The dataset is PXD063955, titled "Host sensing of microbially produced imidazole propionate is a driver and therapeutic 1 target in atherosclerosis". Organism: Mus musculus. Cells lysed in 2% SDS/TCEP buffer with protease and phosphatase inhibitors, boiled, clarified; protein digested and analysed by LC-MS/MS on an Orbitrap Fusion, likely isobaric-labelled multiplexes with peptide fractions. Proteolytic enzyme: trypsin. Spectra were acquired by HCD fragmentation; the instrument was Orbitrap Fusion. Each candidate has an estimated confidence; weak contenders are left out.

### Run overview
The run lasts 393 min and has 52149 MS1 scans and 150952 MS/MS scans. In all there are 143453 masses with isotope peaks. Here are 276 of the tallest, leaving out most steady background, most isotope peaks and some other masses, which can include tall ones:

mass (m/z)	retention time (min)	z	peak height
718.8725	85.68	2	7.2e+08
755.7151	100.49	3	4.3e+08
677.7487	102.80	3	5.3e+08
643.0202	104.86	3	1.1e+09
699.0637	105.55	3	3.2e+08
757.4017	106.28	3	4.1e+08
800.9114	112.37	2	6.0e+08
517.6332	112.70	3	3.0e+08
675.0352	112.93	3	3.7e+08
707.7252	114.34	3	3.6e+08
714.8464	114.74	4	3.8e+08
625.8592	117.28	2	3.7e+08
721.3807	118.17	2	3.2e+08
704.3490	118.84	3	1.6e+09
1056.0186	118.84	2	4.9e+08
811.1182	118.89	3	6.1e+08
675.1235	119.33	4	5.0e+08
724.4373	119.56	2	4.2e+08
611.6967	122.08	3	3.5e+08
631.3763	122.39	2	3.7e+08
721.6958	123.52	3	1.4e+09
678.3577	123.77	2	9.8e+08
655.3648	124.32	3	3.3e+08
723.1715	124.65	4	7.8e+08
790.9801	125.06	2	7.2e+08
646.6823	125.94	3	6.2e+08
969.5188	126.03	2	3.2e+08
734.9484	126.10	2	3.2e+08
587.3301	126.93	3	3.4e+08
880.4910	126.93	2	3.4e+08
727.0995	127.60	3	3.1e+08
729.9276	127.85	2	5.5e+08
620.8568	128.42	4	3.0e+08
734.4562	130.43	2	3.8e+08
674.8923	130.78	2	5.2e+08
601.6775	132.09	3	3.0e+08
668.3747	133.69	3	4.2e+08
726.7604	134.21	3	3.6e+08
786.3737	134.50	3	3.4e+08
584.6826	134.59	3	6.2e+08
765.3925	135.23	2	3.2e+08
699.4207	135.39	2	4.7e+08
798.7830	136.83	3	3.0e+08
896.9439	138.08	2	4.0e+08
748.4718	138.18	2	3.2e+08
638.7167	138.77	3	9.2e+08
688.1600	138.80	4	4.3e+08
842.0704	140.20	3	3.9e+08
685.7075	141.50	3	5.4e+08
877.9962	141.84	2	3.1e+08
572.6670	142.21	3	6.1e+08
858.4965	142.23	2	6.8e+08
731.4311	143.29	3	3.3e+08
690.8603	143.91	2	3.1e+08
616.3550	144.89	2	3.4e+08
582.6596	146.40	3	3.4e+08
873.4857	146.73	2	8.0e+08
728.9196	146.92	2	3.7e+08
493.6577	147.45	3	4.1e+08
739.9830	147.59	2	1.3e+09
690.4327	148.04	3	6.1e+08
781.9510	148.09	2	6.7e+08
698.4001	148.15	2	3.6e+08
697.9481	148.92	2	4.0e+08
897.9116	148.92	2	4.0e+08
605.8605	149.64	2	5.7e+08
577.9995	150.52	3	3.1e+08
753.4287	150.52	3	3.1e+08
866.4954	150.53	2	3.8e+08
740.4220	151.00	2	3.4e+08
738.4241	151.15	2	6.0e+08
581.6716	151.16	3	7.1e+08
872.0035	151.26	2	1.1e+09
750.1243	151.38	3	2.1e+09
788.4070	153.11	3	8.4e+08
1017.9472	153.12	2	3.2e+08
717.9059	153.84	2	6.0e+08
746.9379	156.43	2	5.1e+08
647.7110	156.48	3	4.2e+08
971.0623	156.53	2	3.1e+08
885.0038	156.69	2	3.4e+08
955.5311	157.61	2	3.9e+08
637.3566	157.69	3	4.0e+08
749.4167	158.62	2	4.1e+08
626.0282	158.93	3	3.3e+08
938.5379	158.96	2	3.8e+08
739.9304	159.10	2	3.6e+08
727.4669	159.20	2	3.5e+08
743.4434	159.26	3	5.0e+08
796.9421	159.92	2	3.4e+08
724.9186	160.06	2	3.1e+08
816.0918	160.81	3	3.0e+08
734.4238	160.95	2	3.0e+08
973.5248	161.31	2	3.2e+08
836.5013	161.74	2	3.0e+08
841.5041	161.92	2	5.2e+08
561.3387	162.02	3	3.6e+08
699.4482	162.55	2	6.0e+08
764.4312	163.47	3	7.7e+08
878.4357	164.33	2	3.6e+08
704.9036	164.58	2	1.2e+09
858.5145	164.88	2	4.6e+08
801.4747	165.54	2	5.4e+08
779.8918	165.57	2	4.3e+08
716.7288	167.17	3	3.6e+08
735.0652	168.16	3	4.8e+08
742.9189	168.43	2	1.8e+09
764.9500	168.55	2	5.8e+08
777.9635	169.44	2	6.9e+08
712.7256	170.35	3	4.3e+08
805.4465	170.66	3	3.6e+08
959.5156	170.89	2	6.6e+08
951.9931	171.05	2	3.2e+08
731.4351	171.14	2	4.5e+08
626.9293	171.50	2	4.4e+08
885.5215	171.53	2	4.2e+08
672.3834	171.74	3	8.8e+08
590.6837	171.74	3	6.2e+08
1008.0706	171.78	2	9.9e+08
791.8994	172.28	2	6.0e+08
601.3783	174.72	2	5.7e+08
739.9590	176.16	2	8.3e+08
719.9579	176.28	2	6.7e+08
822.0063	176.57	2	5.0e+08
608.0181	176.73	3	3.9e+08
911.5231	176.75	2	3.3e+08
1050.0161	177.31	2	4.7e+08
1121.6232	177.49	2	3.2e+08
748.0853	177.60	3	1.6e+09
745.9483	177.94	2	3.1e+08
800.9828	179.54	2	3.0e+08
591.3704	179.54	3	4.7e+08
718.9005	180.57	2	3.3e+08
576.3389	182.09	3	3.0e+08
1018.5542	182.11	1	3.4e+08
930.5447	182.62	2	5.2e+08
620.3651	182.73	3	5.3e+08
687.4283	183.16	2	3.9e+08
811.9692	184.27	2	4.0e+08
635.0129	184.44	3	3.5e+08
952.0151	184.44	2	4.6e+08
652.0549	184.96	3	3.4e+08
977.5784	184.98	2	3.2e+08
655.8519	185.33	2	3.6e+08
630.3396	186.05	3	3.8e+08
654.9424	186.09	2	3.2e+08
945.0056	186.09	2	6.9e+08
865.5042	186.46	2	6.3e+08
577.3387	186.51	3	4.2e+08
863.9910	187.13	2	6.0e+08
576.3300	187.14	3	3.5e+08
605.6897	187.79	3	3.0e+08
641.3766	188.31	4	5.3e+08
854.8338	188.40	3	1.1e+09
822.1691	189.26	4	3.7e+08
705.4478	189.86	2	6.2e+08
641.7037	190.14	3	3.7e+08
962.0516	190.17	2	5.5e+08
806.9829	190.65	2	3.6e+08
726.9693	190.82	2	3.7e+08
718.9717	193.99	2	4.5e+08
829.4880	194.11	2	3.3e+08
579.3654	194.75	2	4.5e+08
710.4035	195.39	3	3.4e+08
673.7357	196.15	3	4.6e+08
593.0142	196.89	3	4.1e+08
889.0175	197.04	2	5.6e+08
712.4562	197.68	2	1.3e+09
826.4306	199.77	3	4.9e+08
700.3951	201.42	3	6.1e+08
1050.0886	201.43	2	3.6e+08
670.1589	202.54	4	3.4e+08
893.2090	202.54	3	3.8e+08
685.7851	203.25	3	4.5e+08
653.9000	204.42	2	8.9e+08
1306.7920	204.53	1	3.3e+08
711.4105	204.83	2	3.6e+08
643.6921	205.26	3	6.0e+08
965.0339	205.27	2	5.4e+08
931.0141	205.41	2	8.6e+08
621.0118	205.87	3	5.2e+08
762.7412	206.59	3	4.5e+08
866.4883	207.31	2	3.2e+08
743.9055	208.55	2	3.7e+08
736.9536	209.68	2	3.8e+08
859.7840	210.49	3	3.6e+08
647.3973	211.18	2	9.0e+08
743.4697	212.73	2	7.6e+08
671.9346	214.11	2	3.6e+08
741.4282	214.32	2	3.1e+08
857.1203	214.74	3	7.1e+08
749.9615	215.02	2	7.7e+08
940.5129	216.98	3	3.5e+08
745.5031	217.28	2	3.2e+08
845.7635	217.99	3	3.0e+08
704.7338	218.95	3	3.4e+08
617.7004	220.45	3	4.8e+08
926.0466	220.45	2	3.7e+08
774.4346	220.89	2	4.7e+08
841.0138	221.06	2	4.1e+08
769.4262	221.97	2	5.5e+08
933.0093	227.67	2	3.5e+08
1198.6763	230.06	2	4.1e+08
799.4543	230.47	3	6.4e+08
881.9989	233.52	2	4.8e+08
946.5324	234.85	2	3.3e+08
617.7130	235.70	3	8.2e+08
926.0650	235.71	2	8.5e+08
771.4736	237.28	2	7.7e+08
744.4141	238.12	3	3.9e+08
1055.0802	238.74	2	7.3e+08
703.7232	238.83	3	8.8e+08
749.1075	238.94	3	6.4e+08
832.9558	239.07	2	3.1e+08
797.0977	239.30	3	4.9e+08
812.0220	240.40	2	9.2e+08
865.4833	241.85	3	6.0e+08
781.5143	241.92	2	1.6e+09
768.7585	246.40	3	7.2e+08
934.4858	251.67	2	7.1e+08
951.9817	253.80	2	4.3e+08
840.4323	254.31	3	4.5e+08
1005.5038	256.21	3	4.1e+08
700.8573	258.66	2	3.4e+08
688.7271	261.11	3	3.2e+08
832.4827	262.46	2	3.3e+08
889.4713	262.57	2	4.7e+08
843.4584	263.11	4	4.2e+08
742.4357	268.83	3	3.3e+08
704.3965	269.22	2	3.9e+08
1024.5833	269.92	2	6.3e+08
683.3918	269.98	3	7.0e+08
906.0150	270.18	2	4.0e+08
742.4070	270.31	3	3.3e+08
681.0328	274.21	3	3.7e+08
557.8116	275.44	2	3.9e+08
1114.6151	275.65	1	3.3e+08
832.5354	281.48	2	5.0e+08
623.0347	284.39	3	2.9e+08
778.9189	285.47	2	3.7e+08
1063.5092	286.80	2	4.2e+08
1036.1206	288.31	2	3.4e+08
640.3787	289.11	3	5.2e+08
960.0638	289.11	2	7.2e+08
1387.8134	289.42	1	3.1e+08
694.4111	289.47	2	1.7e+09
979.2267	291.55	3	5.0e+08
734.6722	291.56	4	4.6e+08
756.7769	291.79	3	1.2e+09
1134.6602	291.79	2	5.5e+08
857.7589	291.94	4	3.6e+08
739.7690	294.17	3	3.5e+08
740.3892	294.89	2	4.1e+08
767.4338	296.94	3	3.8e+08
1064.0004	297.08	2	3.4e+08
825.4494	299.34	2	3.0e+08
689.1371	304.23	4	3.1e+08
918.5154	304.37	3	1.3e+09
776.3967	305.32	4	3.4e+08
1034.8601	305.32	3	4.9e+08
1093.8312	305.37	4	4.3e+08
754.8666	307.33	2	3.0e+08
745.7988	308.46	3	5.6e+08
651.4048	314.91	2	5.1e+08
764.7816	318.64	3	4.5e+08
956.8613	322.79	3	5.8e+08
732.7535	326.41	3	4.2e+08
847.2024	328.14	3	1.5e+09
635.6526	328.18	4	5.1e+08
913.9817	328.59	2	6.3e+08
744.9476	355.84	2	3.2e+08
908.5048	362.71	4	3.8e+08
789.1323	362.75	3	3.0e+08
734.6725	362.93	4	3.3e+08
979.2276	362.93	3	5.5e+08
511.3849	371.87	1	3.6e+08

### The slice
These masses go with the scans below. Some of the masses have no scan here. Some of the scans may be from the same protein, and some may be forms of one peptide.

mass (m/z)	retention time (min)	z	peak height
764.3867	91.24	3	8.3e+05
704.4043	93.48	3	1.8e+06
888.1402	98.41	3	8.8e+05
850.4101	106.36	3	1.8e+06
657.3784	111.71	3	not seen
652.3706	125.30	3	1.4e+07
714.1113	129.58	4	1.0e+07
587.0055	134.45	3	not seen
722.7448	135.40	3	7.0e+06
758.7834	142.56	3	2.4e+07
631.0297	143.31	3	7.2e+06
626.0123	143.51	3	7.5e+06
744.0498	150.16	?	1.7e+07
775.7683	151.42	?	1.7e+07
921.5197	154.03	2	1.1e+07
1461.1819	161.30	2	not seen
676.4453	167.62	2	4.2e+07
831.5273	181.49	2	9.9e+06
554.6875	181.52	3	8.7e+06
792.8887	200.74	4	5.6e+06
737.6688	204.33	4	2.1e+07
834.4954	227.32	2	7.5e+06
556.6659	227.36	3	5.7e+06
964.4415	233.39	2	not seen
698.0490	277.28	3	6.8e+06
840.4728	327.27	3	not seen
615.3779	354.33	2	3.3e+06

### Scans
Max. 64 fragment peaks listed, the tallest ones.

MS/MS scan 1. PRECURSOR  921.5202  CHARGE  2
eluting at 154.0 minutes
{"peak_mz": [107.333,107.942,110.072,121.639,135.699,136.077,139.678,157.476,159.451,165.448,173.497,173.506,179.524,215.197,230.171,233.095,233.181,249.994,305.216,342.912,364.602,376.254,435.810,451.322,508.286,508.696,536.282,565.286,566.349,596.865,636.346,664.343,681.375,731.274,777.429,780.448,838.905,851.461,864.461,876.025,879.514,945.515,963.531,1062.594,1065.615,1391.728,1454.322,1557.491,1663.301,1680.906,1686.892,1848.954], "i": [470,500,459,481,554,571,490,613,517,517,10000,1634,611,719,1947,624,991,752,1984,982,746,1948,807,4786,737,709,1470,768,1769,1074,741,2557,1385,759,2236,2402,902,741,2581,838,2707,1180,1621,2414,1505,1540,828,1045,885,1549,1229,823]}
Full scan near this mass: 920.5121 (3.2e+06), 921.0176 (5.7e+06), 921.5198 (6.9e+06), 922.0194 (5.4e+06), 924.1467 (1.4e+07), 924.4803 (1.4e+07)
Labelled peaks: 305.216 [whole tag]; 376.254 [b1]; 451.322 [y1]; 508.286 [a2]; 536.282 [b2]; 566.349 [y2]; 636.346 [a3]; 664.343 [b3]; 681.375 [y3]; 777.429 [b4]; 780.448 [y4]; 864.461 [b5]; 879.514 [y5]; 945.515 [b6-18]; 963.531 [b6]; 1062.594 [b7]; 1065.615 [y7]; 1391.728 [b10]
Call: [+304.2071]-AC[+57.0215]QLSVVVDDK[+304.2071], near certain

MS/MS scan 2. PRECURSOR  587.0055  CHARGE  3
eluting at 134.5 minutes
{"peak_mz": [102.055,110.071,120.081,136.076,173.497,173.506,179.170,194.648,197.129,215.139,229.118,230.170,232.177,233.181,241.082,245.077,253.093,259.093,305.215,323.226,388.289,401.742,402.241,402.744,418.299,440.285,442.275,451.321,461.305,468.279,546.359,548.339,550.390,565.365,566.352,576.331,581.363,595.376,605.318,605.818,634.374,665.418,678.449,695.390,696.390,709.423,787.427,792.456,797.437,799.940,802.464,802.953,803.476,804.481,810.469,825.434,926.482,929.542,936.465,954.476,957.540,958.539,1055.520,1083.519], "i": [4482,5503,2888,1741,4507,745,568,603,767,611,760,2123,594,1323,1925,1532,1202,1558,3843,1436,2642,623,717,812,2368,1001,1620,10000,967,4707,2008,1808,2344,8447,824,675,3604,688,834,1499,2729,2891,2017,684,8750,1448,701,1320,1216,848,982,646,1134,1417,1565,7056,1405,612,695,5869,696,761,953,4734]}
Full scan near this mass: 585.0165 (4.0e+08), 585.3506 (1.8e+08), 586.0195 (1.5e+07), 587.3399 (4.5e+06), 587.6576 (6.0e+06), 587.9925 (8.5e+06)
Labelled peaks: 110.071 [Imm-H]; 120.081 [Imm-F]; 136.076 [Imm-Y]; 305.215 [whole tag]; 401.742 [y4^2]; 418.299 [b1]; 451.321 [y1]; 546.359 [b2]; 550.390 [y2]; 605.318 [b7^2]; 665.418 [y3]; 709.423 [b3]; 792.456 [b4-18]; 810.469 [b4]; 929.542 [a5]; 957.540 [b5]; 958.539 [b5 isotope]
Call: [+304.2071]-LQYTFHDVK[+304.2071], near certain

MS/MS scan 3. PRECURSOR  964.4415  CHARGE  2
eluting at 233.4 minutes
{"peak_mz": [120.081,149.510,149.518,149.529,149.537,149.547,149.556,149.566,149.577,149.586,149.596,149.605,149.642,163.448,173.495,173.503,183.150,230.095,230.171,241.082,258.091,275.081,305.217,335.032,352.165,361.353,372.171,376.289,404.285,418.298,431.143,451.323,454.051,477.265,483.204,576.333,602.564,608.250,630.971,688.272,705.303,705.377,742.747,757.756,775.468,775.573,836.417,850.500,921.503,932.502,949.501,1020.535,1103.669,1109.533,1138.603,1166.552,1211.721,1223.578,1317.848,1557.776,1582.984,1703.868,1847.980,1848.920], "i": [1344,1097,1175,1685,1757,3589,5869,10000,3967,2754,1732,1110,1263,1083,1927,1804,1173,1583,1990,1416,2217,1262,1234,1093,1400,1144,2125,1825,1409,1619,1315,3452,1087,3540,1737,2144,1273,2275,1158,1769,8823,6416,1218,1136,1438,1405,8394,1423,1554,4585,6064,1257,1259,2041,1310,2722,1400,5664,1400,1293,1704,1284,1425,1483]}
Labelled peaks: 120.081 [Imm-F]; 275.081 [internal C[+57.0215]GG]; 305.217 [whole tag]; 477.265 [b2]; 483.204 [internal PPC[+57.0215]Q]; 576.333 [b3]; 608.250 [y5]; 688.272 [y6-17]; 705.303 [y6]; 705.377 [b4]; 836.417 [b5]; 921.503 [a6]; 949.501 [b6]; 1109.533 [b7]; 1166.552 [b8]; 1223.578 [b9]
Call: [+304.2071]-GDVEMLC[+57.0215]GGPPC[+57.0215]QGF, near certain

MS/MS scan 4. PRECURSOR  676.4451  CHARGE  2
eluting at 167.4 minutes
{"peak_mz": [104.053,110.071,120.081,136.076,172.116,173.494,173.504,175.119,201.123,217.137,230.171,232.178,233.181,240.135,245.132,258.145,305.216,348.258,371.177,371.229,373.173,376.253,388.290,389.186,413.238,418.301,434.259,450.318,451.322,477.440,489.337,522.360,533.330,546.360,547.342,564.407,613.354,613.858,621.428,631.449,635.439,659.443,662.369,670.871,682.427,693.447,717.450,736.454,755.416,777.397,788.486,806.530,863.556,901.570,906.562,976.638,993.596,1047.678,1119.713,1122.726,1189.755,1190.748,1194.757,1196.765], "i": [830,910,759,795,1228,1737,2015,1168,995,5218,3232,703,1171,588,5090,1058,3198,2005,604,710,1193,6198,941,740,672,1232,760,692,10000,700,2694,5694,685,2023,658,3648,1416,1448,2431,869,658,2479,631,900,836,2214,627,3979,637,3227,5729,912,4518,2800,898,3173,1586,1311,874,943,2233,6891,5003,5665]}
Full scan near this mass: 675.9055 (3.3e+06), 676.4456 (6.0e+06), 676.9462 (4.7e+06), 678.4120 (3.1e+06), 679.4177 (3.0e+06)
Labelled peaks: 305.216 [whole tag]; 348.258 [a1]; 376.253 [b1]; 413.238 [internal IGLE]; 451.322 [y1]; 489.337 [b2]; 546.360 [b3]; 564.407 [y2]; 631.449 [a4]; 659.443 [b4]; 693.447 [y3]; 788.486 [b5]; 806.530 [y4]; 863.556 [y5]; 901.570 [b6]; 976.638 [y6]
Call: [+304.2071]-AIGLEIK[+304.2071], near certain

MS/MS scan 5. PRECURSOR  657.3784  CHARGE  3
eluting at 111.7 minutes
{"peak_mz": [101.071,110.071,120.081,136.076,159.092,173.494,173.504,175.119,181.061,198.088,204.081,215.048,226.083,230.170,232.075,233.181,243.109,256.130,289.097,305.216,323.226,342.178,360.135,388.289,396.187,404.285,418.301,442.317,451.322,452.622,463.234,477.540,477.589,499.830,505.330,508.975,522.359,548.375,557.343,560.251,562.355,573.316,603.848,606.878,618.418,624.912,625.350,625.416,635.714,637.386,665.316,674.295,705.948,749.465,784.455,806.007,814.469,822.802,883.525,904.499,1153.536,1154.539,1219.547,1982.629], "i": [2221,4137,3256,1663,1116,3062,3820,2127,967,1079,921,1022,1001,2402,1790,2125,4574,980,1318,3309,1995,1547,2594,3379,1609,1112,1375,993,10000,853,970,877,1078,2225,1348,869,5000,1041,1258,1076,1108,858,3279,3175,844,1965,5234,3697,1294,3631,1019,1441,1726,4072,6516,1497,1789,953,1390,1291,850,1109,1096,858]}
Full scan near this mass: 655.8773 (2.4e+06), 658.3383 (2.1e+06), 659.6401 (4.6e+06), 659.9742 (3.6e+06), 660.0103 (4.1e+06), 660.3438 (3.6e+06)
Labelled peaks: 101.071 [Imm-Q]; 204.081 [a2]; 232.075 [b2]; 305.216 [whole tag]; 360.135 [b3]; 442.317 [y2^2]; 451.322 [y1]; 499.830 [y3^2]; 557.343 [y4^2]; 560.251 [b5]; 606.878 [y5^2]; 705.948 [y7^2]; 749.465 [y8^2]; 806.007 [y9^2]
Call: AC[+57.0215]QLSVVVDDK[+304.2071]K[+304.2071], near certain

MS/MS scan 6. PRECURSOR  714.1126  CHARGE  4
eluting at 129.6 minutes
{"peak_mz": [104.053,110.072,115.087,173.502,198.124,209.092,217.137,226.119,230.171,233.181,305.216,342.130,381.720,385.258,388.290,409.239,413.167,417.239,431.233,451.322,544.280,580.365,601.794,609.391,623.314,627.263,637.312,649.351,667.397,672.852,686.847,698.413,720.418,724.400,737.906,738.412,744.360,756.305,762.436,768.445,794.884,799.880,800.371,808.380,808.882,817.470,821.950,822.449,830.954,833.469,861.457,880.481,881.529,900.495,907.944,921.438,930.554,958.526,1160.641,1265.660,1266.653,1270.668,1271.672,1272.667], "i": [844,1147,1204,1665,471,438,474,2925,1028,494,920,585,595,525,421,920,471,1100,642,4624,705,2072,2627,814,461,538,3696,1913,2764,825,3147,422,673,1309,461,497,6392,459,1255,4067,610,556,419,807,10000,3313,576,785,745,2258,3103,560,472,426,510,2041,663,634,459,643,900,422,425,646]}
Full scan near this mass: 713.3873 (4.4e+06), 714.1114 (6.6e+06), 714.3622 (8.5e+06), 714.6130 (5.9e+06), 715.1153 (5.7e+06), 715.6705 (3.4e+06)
Labelled peaks: 104.053 [Imm-M]; 110.072 [Imm-H]; 198.124 [internal PQ-28]; 226.119 [internal PQ]; 305.216 [whole tag]; 342.130 [internal PED]; 413.167 [internal PEDA]; 431.233 [b4^2]; 451.322 [y1]; 544.280 [b6^2]; 580.365 [y2]; 601.794 [b7^2]; 627.263 [internal PEDAVD]; 637.312 [b8^2]; 667.397 [y3]; 686.847 [b9^2]; 724.400 [b3]; 744.360 [b10^2]; 768.445 [y4]; 799.880 [b11-18^2]; 800.371 [b11-17^2]; 808.882 [b11^2]; 861.457 [b4]; 881.529 [y5]; 921.438 [b13^2]
Call: [+304.2071]-YQQHPEDAVDEPQMLTSEK[+304.2071], near certain

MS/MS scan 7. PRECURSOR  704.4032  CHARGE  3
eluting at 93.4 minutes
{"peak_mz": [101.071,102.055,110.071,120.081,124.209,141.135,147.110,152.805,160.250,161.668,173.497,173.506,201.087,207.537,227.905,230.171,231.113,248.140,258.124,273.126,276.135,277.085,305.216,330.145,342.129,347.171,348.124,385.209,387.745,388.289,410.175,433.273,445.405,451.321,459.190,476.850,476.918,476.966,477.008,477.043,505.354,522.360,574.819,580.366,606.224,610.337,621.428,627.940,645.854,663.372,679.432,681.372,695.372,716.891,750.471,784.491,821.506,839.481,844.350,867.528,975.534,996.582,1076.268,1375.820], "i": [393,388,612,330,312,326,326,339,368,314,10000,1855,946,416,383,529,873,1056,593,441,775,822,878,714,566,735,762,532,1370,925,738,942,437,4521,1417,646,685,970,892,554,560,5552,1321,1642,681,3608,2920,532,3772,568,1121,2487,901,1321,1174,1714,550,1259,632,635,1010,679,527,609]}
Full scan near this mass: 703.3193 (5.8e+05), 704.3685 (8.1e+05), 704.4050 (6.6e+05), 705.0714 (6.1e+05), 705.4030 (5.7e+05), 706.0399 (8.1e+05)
Labelled peaks: 102.055 [Imm-E]; 305.216 [whole tag]; 387.745 [b4^2]; 451.321 [y1]; 574.819 [b8^2]; 580.366 [y2]; 610.337 [b9^2]; 645.854 [b10^2]; 679.432 [y3]; 681.372 [b11^2]; 716.891 [b12^2]; 750.471 [y4]; 821.506 [y5]
Call: [+304.2071]-RVVDTESGAAAAVEK[+304.2071], near certain

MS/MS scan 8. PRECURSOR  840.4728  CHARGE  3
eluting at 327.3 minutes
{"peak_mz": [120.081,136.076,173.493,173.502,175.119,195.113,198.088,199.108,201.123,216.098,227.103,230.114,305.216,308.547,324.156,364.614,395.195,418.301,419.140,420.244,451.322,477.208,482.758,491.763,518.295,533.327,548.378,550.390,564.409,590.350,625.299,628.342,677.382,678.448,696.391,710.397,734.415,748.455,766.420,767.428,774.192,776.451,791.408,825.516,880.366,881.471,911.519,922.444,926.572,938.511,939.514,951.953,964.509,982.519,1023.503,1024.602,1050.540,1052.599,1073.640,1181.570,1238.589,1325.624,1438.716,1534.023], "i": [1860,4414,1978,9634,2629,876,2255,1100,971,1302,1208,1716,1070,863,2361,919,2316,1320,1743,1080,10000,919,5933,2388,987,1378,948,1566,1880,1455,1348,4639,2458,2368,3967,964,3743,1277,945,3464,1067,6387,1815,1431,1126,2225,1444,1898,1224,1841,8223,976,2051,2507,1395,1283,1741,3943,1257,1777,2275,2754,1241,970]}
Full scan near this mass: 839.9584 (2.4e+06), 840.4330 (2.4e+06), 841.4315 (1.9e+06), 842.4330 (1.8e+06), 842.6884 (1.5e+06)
Labelled peaks: 120.081 [Imm-F]; 136.076 [Imm-Y]; 305.216 [whole tag]; 324.156 [internal PPE]; 395.195 [internal PPEA]; 418.301 [b1]; 451.322 [y1]; 564.409 [y2]; 590.350 [b3]; 677.382 [b4]; 678.448 [y3]; 734.415 [y10^2]; 748.455 [a5]; 776.451 [b5]; 825.516 [y4]; 911.519 [a6]; 926.572 [y5]; 939.514 [b6]; 1024.602 [a7]; 1052.599 [b7]; 1073.640 [y6]
Call: [+304.2071]-LGDSVYLPPEAFTFNIK[+304.2071], near certain

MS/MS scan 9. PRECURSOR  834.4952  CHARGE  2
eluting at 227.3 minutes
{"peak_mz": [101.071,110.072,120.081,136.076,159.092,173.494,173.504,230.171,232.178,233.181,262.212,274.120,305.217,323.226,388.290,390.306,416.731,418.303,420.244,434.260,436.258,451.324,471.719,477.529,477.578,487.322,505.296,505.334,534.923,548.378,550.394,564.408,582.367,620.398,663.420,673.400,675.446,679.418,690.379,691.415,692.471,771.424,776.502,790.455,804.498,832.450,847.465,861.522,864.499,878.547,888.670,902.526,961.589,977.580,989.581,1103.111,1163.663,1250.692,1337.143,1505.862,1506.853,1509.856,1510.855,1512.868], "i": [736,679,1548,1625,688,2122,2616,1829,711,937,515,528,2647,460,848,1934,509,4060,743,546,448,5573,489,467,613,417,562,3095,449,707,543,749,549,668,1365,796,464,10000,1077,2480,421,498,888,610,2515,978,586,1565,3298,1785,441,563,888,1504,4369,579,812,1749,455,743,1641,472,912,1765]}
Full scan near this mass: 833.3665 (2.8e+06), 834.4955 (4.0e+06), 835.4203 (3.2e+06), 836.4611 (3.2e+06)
Labelled peaks: 101.071 [Imm-Q]; 159.092 [Imm-W]; 274.120 [internal SW]; 305.217 [whole tag]; 390.306 [a1]; 418.303 [b1]; 451.324 [y1]; 487.322 [b2-18]; 505.334 [b2]; 582.367 [y2]; 663.420 [a3]; 673.400 [b3-18]; 679.418 [y3]; 691.415 [b3]; 776.502 [a4]; 790.455 [y4-17]; 804.498 [b4]; 847.465 [y5-17]; 861.522 [b5]; 864.499 [y5]; 961.589 [a6]; 977.580 [y6]; 989.581 [b6]; 1163.663 [y7]; 1250.692 [y8]
Call: [+304.2071]-ISWLGQPMK[+304.2071], near certain

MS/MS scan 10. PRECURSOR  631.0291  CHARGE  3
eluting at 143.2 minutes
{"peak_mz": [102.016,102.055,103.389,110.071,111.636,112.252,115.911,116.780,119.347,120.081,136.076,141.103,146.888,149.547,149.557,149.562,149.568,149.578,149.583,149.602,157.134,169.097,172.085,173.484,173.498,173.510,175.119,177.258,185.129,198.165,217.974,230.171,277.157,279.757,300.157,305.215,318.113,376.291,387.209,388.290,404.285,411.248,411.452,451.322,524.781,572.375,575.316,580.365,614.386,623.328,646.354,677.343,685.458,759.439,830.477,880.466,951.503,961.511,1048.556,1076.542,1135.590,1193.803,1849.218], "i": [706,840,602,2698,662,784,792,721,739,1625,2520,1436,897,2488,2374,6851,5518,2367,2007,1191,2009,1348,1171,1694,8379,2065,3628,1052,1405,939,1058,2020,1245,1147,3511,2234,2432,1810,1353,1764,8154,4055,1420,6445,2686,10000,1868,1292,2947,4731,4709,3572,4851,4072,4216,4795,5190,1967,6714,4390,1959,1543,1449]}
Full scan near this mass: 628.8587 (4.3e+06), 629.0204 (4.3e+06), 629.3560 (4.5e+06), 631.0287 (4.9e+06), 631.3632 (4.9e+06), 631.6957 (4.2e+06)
Labelled peaks: 110.071 [Imm-H]; 175.119 [y1]; 305.215 [whole tag]; 376.291 [a1]; 404.285 [b1]; 411.248 [y3]; 524.781 [y10^2]; 572.375 [b3]; 623.328 [y5]; 685.458 [b4]; 880.466 [y8]; 951.503 [y9]; 1048.556 [y10]; 1135.590 [y11]
Call: [+304.2071]-VPALASPAGSLPDHVR, near certain

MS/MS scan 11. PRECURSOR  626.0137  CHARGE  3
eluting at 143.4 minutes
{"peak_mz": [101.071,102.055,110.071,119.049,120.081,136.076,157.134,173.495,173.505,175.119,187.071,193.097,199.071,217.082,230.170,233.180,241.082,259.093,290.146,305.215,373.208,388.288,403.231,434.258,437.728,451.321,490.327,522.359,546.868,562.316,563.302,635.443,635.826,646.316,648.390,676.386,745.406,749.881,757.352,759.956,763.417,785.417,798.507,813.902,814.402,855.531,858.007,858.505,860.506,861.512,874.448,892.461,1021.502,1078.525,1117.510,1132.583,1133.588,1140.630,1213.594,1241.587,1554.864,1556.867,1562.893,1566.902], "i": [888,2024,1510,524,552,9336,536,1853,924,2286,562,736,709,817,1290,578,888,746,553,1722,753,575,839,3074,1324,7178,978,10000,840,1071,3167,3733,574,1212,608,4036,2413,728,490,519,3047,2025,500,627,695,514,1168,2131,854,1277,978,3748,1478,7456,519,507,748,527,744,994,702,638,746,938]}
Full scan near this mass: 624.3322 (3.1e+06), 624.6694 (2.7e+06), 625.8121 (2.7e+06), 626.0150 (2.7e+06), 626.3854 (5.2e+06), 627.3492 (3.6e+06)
Labelled peaks: 102.055 [Imm-E]; 136.076 [Imm-Y]; 187.071 [internal EG]; 199.071 [internal SE-18]; 217.082 [internal SE]; 241.082 [internal EE-18]; 259.093 [internal EE]; 305.215 [whole tag]; 434.258 [b1]; 451.321 [y1]; 522.359 [y2]; 563.302 [b2]; 635.443 [y3]; 648.390 [a3]; 676.386 [b3]; 745.406 [b4-18]; 763.417 [b4]; 798.507 [y4]; 855.531 [y5]; 874.448 [b5-18]; 892.461 [b5]; 1021.502 [b6]; 1078.525 [b7]; 1213.594 [a8]; 1241.587 [b8]
Call: [+304.2071]-EELSEEGYLAK[+304.2071], near certain

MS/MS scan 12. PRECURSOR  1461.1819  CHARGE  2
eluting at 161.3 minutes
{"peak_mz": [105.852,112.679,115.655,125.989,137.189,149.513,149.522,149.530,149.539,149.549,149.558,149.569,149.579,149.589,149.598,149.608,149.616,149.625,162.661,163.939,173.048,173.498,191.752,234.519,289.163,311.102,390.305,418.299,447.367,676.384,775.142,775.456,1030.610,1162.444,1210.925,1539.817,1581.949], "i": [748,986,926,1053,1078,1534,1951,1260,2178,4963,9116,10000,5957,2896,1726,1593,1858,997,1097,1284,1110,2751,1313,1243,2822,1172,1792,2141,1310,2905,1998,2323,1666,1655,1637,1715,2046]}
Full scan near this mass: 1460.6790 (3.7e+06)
Labelled peaks: 289.163 [y2]; 390.305 [a1]; 418.299 [b1]; 676.384 [b3]; 775.456 [b4]; 1162.444 [y9]
Call: [+304.2071]-LEEVTAGTQLGPEEPC[+57.0215]EQEDDNR isolated at M+1, toss-up

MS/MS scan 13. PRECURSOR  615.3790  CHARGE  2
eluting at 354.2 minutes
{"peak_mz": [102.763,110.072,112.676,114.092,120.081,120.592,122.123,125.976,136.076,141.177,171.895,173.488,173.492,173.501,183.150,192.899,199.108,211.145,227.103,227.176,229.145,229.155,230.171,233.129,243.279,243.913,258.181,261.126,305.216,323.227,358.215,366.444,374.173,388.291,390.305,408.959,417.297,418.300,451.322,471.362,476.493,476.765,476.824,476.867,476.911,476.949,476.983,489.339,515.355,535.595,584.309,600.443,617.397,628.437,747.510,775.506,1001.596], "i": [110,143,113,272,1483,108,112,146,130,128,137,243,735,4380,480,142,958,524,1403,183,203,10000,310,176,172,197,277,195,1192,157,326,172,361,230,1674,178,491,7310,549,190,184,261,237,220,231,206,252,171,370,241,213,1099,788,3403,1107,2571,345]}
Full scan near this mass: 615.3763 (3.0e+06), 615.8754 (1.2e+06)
Labelled peaks: 114.092 [y1-18]; 120.081 [Imm-F]; 199.108 [internal PE-28]; 211.145 [y2-18]; 227.103 [internal PE]; 229.155 [y2]; 305.216 [whole tag]; 358.215 [internal PLF]; 374.173 [internal FPE]; 390.305 [a1]; 418.300 [b1]; 515.355 [b2]; 584.309 [y5-18]; 600.443 [a3]; 628.437 [b3]; 747.510 [a4]; 775.506 [b4]; 1001.596 [b6]
Call: [+304.2071]-LPLFPEPL, very likely

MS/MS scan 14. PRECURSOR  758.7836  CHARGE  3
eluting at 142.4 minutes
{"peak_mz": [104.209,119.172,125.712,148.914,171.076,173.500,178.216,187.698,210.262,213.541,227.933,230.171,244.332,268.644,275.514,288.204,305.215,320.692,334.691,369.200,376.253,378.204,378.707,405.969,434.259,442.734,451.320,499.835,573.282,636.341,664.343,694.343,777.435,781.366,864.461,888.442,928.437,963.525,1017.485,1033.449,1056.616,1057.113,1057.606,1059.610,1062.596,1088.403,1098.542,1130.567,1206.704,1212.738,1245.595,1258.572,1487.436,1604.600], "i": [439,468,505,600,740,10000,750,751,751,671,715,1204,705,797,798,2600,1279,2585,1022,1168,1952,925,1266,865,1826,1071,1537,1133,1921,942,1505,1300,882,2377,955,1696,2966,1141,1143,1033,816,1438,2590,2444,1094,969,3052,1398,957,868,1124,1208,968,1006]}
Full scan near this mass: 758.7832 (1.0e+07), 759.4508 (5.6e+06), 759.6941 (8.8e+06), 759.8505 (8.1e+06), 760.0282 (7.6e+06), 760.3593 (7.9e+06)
Against scan 5, this peptide measures about 304.22 Da heavier. Shared peaks include scan 5's y1 and y3^2. Moved by the same mass: that scan's b3 to 664.343, b5 to 864.461.
Labelled peaks: 305.215 [whole tag]; 376.253 [b1]; 451.320 [y1]; 499.835 [y3^2]; 636.341 [a3]; 664.343 [b3]; 777.435 [b4]; 864.461 [b5]; 963.525 [b6]; 1062.596 [b7]; 1212.738 [y5]
Call: [+304.2071]-AC[+57.0215]QLSVVVDDK[+304.2071]K[+304.2071], near certain

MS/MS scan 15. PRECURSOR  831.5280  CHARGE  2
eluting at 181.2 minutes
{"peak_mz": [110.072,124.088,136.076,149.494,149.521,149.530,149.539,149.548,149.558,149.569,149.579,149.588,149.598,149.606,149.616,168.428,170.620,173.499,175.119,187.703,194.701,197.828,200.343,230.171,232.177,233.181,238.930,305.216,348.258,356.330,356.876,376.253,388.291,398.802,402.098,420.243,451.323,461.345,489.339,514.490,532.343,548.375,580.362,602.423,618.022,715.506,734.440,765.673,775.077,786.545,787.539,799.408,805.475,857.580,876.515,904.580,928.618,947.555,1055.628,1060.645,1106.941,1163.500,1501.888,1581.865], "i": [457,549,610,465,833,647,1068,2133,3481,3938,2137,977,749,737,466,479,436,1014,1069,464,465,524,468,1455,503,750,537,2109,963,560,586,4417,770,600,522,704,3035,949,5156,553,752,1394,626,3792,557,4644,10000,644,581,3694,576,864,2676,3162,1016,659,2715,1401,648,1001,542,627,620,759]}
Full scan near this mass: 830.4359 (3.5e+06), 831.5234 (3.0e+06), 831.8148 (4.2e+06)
Labelled peaks: 305.216 [whole tag]; 348.258 [a1]; 376.253 [b1]; 451.323 [y1]; 461.345 [a2]; 489.339 [b2]; 580.362 [y2]; 602.423 [b3]; 715.506 [b4]; 734.440 [y4]; 786.545 [b5]; 805.475 [y5]; 857.580 [b6]; 876.515 [y6]; 928.618 [b7]; 947.555 [y7]; 1060.645 [y8]
Call: [+304.2071]-AIILAAAPGEK[+304.2071], near certain

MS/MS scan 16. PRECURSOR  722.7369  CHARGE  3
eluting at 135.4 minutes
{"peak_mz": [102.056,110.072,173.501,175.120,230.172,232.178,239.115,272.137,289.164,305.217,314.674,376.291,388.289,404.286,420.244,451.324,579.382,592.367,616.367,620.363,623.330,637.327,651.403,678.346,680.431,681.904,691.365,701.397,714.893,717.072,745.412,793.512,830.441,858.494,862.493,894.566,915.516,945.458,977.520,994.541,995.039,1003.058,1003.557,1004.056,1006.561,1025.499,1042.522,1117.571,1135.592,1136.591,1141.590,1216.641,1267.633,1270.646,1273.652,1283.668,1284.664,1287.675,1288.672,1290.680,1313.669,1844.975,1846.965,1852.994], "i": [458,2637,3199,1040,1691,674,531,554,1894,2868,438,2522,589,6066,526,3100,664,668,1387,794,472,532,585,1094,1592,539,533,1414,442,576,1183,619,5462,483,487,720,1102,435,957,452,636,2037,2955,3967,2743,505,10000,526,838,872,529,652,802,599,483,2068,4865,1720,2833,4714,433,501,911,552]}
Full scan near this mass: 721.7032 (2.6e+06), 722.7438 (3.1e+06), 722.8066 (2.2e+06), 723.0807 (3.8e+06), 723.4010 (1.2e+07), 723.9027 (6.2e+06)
Labelled peaks: 102.056 [Imm-E]; 110.072 [Imm-H]; 305.217 [whole tag]; 420.244 [b1]; 451.324 [y1]; 579.382 [y2]; 592.367 [a3]; 620.363 [b3]; 678.346 [b10-18^2]; 680.431 [y3]; 717.072 [prec-17^3]; 793.512 [y4]; 862.493 [b5]; 894.566 [y5]; 977.520 [b6]; 1117.571 [b8-18]; 1135.592 [b8]; 1136.591 [b8 isotope]
Call: [+304.2071]-DLSLEN[+0.9840]GTHTLTQK[+304.2071], near certain

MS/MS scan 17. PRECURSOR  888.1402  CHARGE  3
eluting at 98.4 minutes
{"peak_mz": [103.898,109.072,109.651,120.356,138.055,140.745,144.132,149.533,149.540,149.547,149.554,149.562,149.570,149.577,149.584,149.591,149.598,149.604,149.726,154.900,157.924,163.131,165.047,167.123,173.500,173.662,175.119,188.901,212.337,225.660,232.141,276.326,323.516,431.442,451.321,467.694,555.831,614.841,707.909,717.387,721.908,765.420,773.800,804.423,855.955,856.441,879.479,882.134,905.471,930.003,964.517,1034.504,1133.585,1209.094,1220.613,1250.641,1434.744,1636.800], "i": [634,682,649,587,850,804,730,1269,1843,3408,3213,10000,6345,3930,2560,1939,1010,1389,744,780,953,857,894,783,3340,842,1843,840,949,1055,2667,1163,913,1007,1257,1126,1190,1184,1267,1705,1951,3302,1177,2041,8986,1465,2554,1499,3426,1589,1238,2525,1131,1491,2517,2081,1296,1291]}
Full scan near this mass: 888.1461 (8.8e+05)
Labelled peaks: 175.119 [y1]; 614.841 [b6^2]; 717.387 [y7]; 721.908 [b8^2]; 765.420 [b9^2]; 804.423 [y8]; 879.479 [b11^2]; 882.134 [prec-18^3]; 905.471 [y9]; 930.003 [b12^2]; 964.517 [b13-18^2]; 1034.504 [y10]; 1133.585 [y11]; 1220.613 [y12]; 1434.744 [y14]; 1636.800 [y16]
Call: [+304.2071]-SK[+304.2071]SDSDTLSVETSPSSVATR, very likely

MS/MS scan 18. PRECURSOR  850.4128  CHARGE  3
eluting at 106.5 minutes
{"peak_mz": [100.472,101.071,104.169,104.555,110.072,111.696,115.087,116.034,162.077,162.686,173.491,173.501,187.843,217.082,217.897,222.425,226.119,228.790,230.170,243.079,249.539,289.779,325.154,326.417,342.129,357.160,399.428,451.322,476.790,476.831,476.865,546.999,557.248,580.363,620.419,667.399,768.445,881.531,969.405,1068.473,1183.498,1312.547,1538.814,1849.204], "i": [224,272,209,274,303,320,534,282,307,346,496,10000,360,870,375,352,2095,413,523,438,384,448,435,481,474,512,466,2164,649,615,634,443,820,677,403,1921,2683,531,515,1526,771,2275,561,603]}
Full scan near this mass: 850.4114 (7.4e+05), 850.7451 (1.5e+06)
Compared with scan 6, this peptide measures about 304.20 Da lighter. Shared peaks include that scan's y1, y2, y3, y4 and y5. Moved by the same mass: that scan's b4 to 557.248.
Labelled peaks: 101.071 [Imm-Q]; 110.072 [Imm-H]; 342.129 [internal PED]; 357.160 [internal PQM]; 451.322 [y1]; 557.248 [b4]; 580.363 [y2]; 667.399 [y3]; 768.445 [y4]; 881.531 [y5]; 969.405 [b8]; 1068.473 [b9]; 1183.498 [b10]; 1312.547 [b11]
Call: YQQHPEDAVDEPQMLTSEK[+304.2071], near certain

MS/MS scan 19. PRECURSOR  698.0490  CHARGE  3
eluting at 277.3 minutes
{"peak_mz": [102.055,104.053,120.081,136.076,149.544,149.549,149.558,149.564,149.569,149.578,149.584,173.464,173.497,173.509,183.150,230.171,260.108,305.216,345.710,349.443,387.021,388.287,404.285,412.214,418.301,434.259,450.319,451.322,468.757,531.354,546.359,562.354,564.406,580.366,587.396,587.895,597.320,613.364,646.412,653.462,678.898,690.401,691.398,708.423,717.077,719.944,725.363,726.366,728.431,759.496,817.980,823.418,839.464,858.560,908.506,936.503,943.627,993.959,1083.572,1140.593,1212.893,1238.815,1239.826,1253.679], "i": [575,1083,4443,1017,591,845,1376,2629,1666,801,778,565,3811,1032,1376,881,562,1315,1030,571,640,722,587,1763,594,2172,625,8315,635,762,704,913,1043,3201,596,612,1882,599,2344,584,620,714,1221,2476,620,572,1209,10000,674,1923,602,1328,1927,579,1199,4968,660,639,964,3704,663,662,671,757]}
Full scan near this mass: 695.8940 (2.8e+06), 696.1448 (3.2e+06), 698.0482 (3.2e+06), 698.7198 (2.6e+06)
Labelled peaks: 102.055 [Imm-E]; 104.053 [Imm-M]; 120.081 [Imm-F]; 136.076 [Imm-Y]; 260.108 [internal MQ]; 305.216 [whole tag]; 345.710 [y3-18^2]; 434.259 [b1]; 451.322 [y1]; 562.354 [y2-18]; 580.366 [y2]; 597.320 [b2]; 691.398 [y3-17]; 708.423 [y3]; 726.366 [b3]; 823.418 [b4]; 839.464 [y4]; 908.506 [a5]; 936.503 [b5]; 1083.572 [b6]; 1140.593 [b7]; 1253.679 [b8]
Call: [+304.2071]-EYEPIFGLMQEK[+304.2071], near certain

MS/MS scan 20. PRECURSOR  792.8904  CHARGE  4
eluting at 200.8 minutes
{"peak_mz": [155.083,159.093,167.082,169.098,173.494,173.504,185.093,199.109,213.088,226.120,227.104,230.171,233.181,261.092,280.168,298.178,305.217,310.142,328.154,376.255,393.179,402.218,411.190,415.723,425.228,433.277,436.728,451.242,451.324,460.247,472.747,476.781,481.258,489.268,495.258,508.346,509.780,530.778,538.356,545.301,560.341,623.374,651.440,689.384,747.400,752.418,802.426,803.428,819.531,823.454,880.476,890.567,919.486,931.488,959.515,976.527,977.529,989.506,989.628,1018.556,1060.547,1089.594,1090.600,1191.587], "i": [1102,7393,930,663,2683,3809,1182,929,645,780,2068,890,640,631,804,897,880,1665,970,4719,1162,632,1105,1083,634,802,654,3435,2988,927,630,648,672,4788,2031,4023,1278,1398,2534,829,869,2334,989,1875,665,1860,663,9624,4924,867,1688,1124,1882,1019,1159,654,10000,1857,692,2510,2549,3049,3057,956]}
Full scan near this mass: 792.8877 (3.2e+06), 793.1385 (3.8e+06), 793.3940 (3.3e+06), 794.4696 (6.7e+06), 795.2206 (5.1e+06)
Labelled peaks: 155.083 [internal PG]; 159.093 [Imm-W]; 167.082 [internal PS-18]; 185.093 [internal PS]; 199.109 [internal PE-28]; 213.088 [internal DP]; 226.120 [internal PGA]; 227.104 [internal PE]; 261.092 [internal ME]; 305.217 [whole tag]; 310.142 [internal PET-18]; 328.154 [internal PET]; 376.255 [b1]; 451.324 [y1]; 489.268 [y7^2]; 508.346 [y2]; 560.341 [b3]; 623.374 [y3]; 689.384 [b4]; 752.418 [y4]; 803.428 [b5]; 823.454 [y5]; 880.476 [y6]; 959.515 [y7-18]; 977.529 [y7]; 989.506 [b6]; 1060.547 [b7]; 1191.587 [b8]
Call: [+304.2071]-APSENWAMEGGTDPETTLPGAEDGK[+304.2071], near certain

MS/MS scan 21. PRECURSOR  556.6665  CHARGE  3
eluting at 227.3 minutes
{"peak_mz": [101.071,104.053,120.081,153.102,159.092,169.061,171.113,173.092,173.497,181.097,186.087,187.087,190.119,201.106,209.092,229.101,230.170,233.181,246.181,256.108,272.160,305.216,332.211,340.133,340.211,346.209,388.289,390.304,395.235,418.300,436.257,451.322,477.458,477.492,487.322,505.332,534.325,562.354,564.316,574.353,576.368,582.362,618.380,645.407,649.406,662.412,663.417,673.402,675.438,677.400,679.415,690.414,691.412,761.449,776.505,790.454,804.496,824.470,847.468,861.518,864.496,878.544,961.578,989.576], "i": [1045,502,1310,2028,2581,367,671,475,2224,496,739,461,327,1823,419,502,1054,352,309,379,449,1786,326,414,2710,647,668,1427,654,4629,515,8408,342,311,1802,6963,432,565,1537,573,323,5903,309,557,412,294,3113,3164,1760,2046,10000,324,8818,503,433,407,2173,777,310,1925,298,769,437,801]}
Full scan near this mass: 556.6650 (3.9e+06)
The same neutral mass as scan 9, at another charge and at about the same time. The peaks in common include scan 9's b3, b4, b5, b6, y1, y2, y3 and y5.
Labelled peaks: 101.071 [Imm-Q]; 104.053 [Imm-M]; 159.092 [Imm-W]; 171.113 [internal LG]; 186.087 [internal GQ]; 201.106 [internal PM-28]; 229.101 [internal PM]; 305.216 [whole tag]; 340.211 [y3^2]; 390.304 [a1]; 418.300 [b1]; 451.322 [y1]; 487.322 [b2-18]; 505.332 [b2]; 582.362 [y2]; 663.417 [a3]; 673.402 [b3-18]; 679.415 [y3]; 691.412 [b3]; 776.505 [a4]; 790.454 [y4-17]; 804.496 [b4]; 847.468 [y5-17]; 861.518 [b5]; 864.496 [y5]; 961.578 [a6]; 989.576 [b6]
Call: [+304.2071]-ISWLGQPMK[+304.2071], near certain

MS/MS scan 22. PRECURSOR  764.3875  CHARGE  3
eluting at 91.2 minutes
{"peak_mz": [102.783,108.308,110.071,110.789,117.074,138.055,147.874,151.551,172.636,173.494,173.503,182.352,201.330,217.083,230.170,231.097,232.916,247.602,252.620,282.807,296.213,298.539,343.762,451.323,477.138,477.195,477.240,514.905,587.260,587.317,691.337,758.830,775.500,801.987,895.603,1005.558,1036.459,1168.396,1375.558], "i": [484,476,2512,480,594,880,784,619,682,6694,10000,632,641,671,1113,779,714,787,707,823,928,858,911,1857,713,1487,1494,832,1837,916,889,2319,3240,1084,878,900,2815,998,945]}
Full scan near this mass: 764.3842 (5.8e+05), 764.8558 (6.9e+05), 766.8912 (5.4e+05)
Labelled peaks: 110.071 [Imm-H]; 451.323 [y1]; 587.260 [b7^2]; 691.337 [b3]; 758.830 [b10^2]; 775.500 [y4]; 1005.558 [y6]; 1036.459 [b6]
Call: [+304.2071]-C[+57.0215]PEC[+57.0215]GQHLDDPNLK[+304.2071], very likely

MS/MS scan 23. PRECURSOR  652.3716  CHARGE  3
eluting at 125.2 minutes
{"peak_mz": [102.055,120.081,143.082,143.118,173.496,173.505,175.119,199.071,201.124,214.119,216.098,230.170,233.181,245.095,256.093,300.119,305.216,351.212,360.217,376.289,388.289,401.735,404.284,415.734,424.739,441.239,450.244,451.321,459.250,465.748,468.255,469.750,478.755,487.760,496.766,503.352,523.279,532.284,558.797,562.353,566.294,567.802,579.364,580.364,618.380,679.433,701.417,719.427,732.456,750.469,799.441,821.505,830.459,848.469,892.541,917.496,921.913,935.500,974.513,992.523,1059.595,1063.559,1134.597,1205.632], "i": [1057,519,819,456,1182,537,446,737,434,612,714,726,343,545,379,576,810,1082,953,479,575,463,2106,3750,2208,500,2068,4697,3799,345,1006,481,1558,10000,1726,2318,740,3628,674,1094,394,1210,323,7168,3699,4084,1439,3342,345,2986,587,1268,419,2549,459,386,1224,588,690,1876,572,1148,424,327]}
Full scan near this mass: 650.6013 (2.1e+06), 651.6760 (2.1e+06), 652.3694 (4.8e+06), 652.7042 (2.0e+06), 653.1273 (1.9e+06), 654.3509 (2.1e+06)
Relative to scan 7, the neutral mass is about 156.09 Da lighter. The peaks in common include scan 7's y1, y2, y3, y4 and y5.
Labelled peaks: 102.055 [Imm-E]; 143.082 [internal AA]; 214.119 [internal AAA]; 216.098 [internal SGA]; 305.216 [whole tag]; 376.289 [a1]; 404.284 [b1]; 451.321 [y1]; 503.352 [b2]; 562.353 [y2-18]; 580.364 [y2]; 618.380 [b3]; 679.433 [y3]; 701.417 [b4-18]; 719.427 [b4]; 732.456 [y4-18]; 750.469 [y4]; 821.505 [y5]; 830.459 [b5-18]; 848.469 [b5]; 892.541 [y6]; 917.496 [b6-18]; 935.500 [b6]; 974.513 [b7-18]; 992.523 [b7]; 1063.559 [b8]; 1134.597 [b9]; 1205.632 [b10]
Call: [+304.2071]-VVDTESGAAAAVEK[+304.2071], near certain

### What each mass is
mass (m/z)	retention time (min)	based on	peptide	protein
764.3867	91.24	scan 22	[+304.2071]-C[+57.0215]PEC[+57.0215]GQHLDDPNLK[+304.2071]	Dnmt1
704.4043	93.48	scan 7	[+304.2071]-RVVDTESGAAAAVEK[+304.2071]	Dnmt1
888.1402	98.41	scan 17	[+304.2071]-SK[+304.2071]SDSDTLSVETSPSSVATR	Dnmt1
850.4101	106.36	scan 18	YQQHPEDAVDEPQMLTSEK[+304.2071]	Dnmt1
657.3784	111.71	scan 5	AC[+57.0215]QLSVVVDDK[+304.2071]K[+304.2071]	Dnmt1
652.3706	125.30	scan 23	[+304.2071]-VVDTESGAAAAVEK[+304.2071]	Dnmt1
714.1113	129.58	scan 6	[+304.2071]-YQQHPEDAVDEPQMLTSEK[+304.2071]	Dnmt1
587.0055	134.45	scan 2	[+304.2071]-LQYTFHDVK[+304.2071]	Dnmt1
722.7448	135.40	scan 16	[+304.2071]-DLSLEN[+0.9840]GTHTLTQK[+304.2071]	Dnmt1
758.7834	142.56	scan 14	[+304.2071]-AC[+57.0215]QLSVVVDDK[+304.2071]K[+304.2071]	Dnmt1
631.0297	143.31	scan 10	[+304.2071]-VPALASPAGSLPDHVR	Dnmt1
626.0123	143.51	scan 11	[+304.2071]-EELSEEGYLAK[+304.2071]	Dnmt1
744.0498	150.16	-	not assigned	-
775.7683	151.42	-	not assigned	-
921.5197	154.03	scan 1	[+304.2071]-AC[+57.0215]QLSVVVDDK[+304.2071]	Dnmt1
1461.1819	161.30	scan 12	[+304.2071]-LEEVTAGTQLGPEEPC[+57.0215]EQEDDNR isolated at M+1 (uncertain)	Dnmt1, if the peptide is right
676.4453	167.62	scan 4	[+304.2071]-AIGLEIK[+304.2071]	Dnmt1
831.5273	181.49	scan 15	[+304.2071]-AIILAAAPGEK[+304.2071]	Dnmt1
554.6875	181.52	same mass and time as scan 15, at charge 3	[+304.2071]-AIILAAAPGEK[+304.2071]	Dnmt1
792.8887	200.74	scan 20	[+304.2071]-APSENWAMEGGTDPETTLPGAEDGK[+304.2071]	Dnmt1
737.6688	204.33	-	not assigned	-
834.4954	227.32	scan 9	[+304.2071]-ISWLGQPMK[+304.2071]	Dnmt1
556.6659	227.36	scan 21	[+304.2071]-ISWLGQPMK[+304.2071]	Dnmt1
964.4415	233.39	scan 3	[+304.2071]-GDVEMLC[+57.0215]GGPPC[+57.0215]QGF	Dnmt1
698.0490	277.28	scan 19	[+304.2071]-EYEPIFGLMQEK[+304.2071]	Dnmt1
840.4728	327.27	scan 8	[+304.2071]-LGDSVYLPPEAFTFNIK[+304.2071]	Dnmt1
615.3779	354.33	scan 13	[+304.2071]-LPLFPEPL	Dnmt1

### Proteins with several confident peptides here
- Scans 1, 2, 3, 4, 5, 6, 7, 8, 9, 10, 11, 13, 14, 15, 16, 17, 18, 19, 20, 21, 22 and 23: 19 peptides of DNA (cytosine-5)-methyltransferase 1 (Dnmt1, P13864). These scans cover residues 10-25, 71-81, 89-102, 138-157, 202-216, 359-391, 500-511, 734-742, 841-865, 939-955, 1218-1232, 1316-1334, 1341-1352, 1458-1466 and 1589-1595 of its 1620 residues. Scan 12 may belong here too.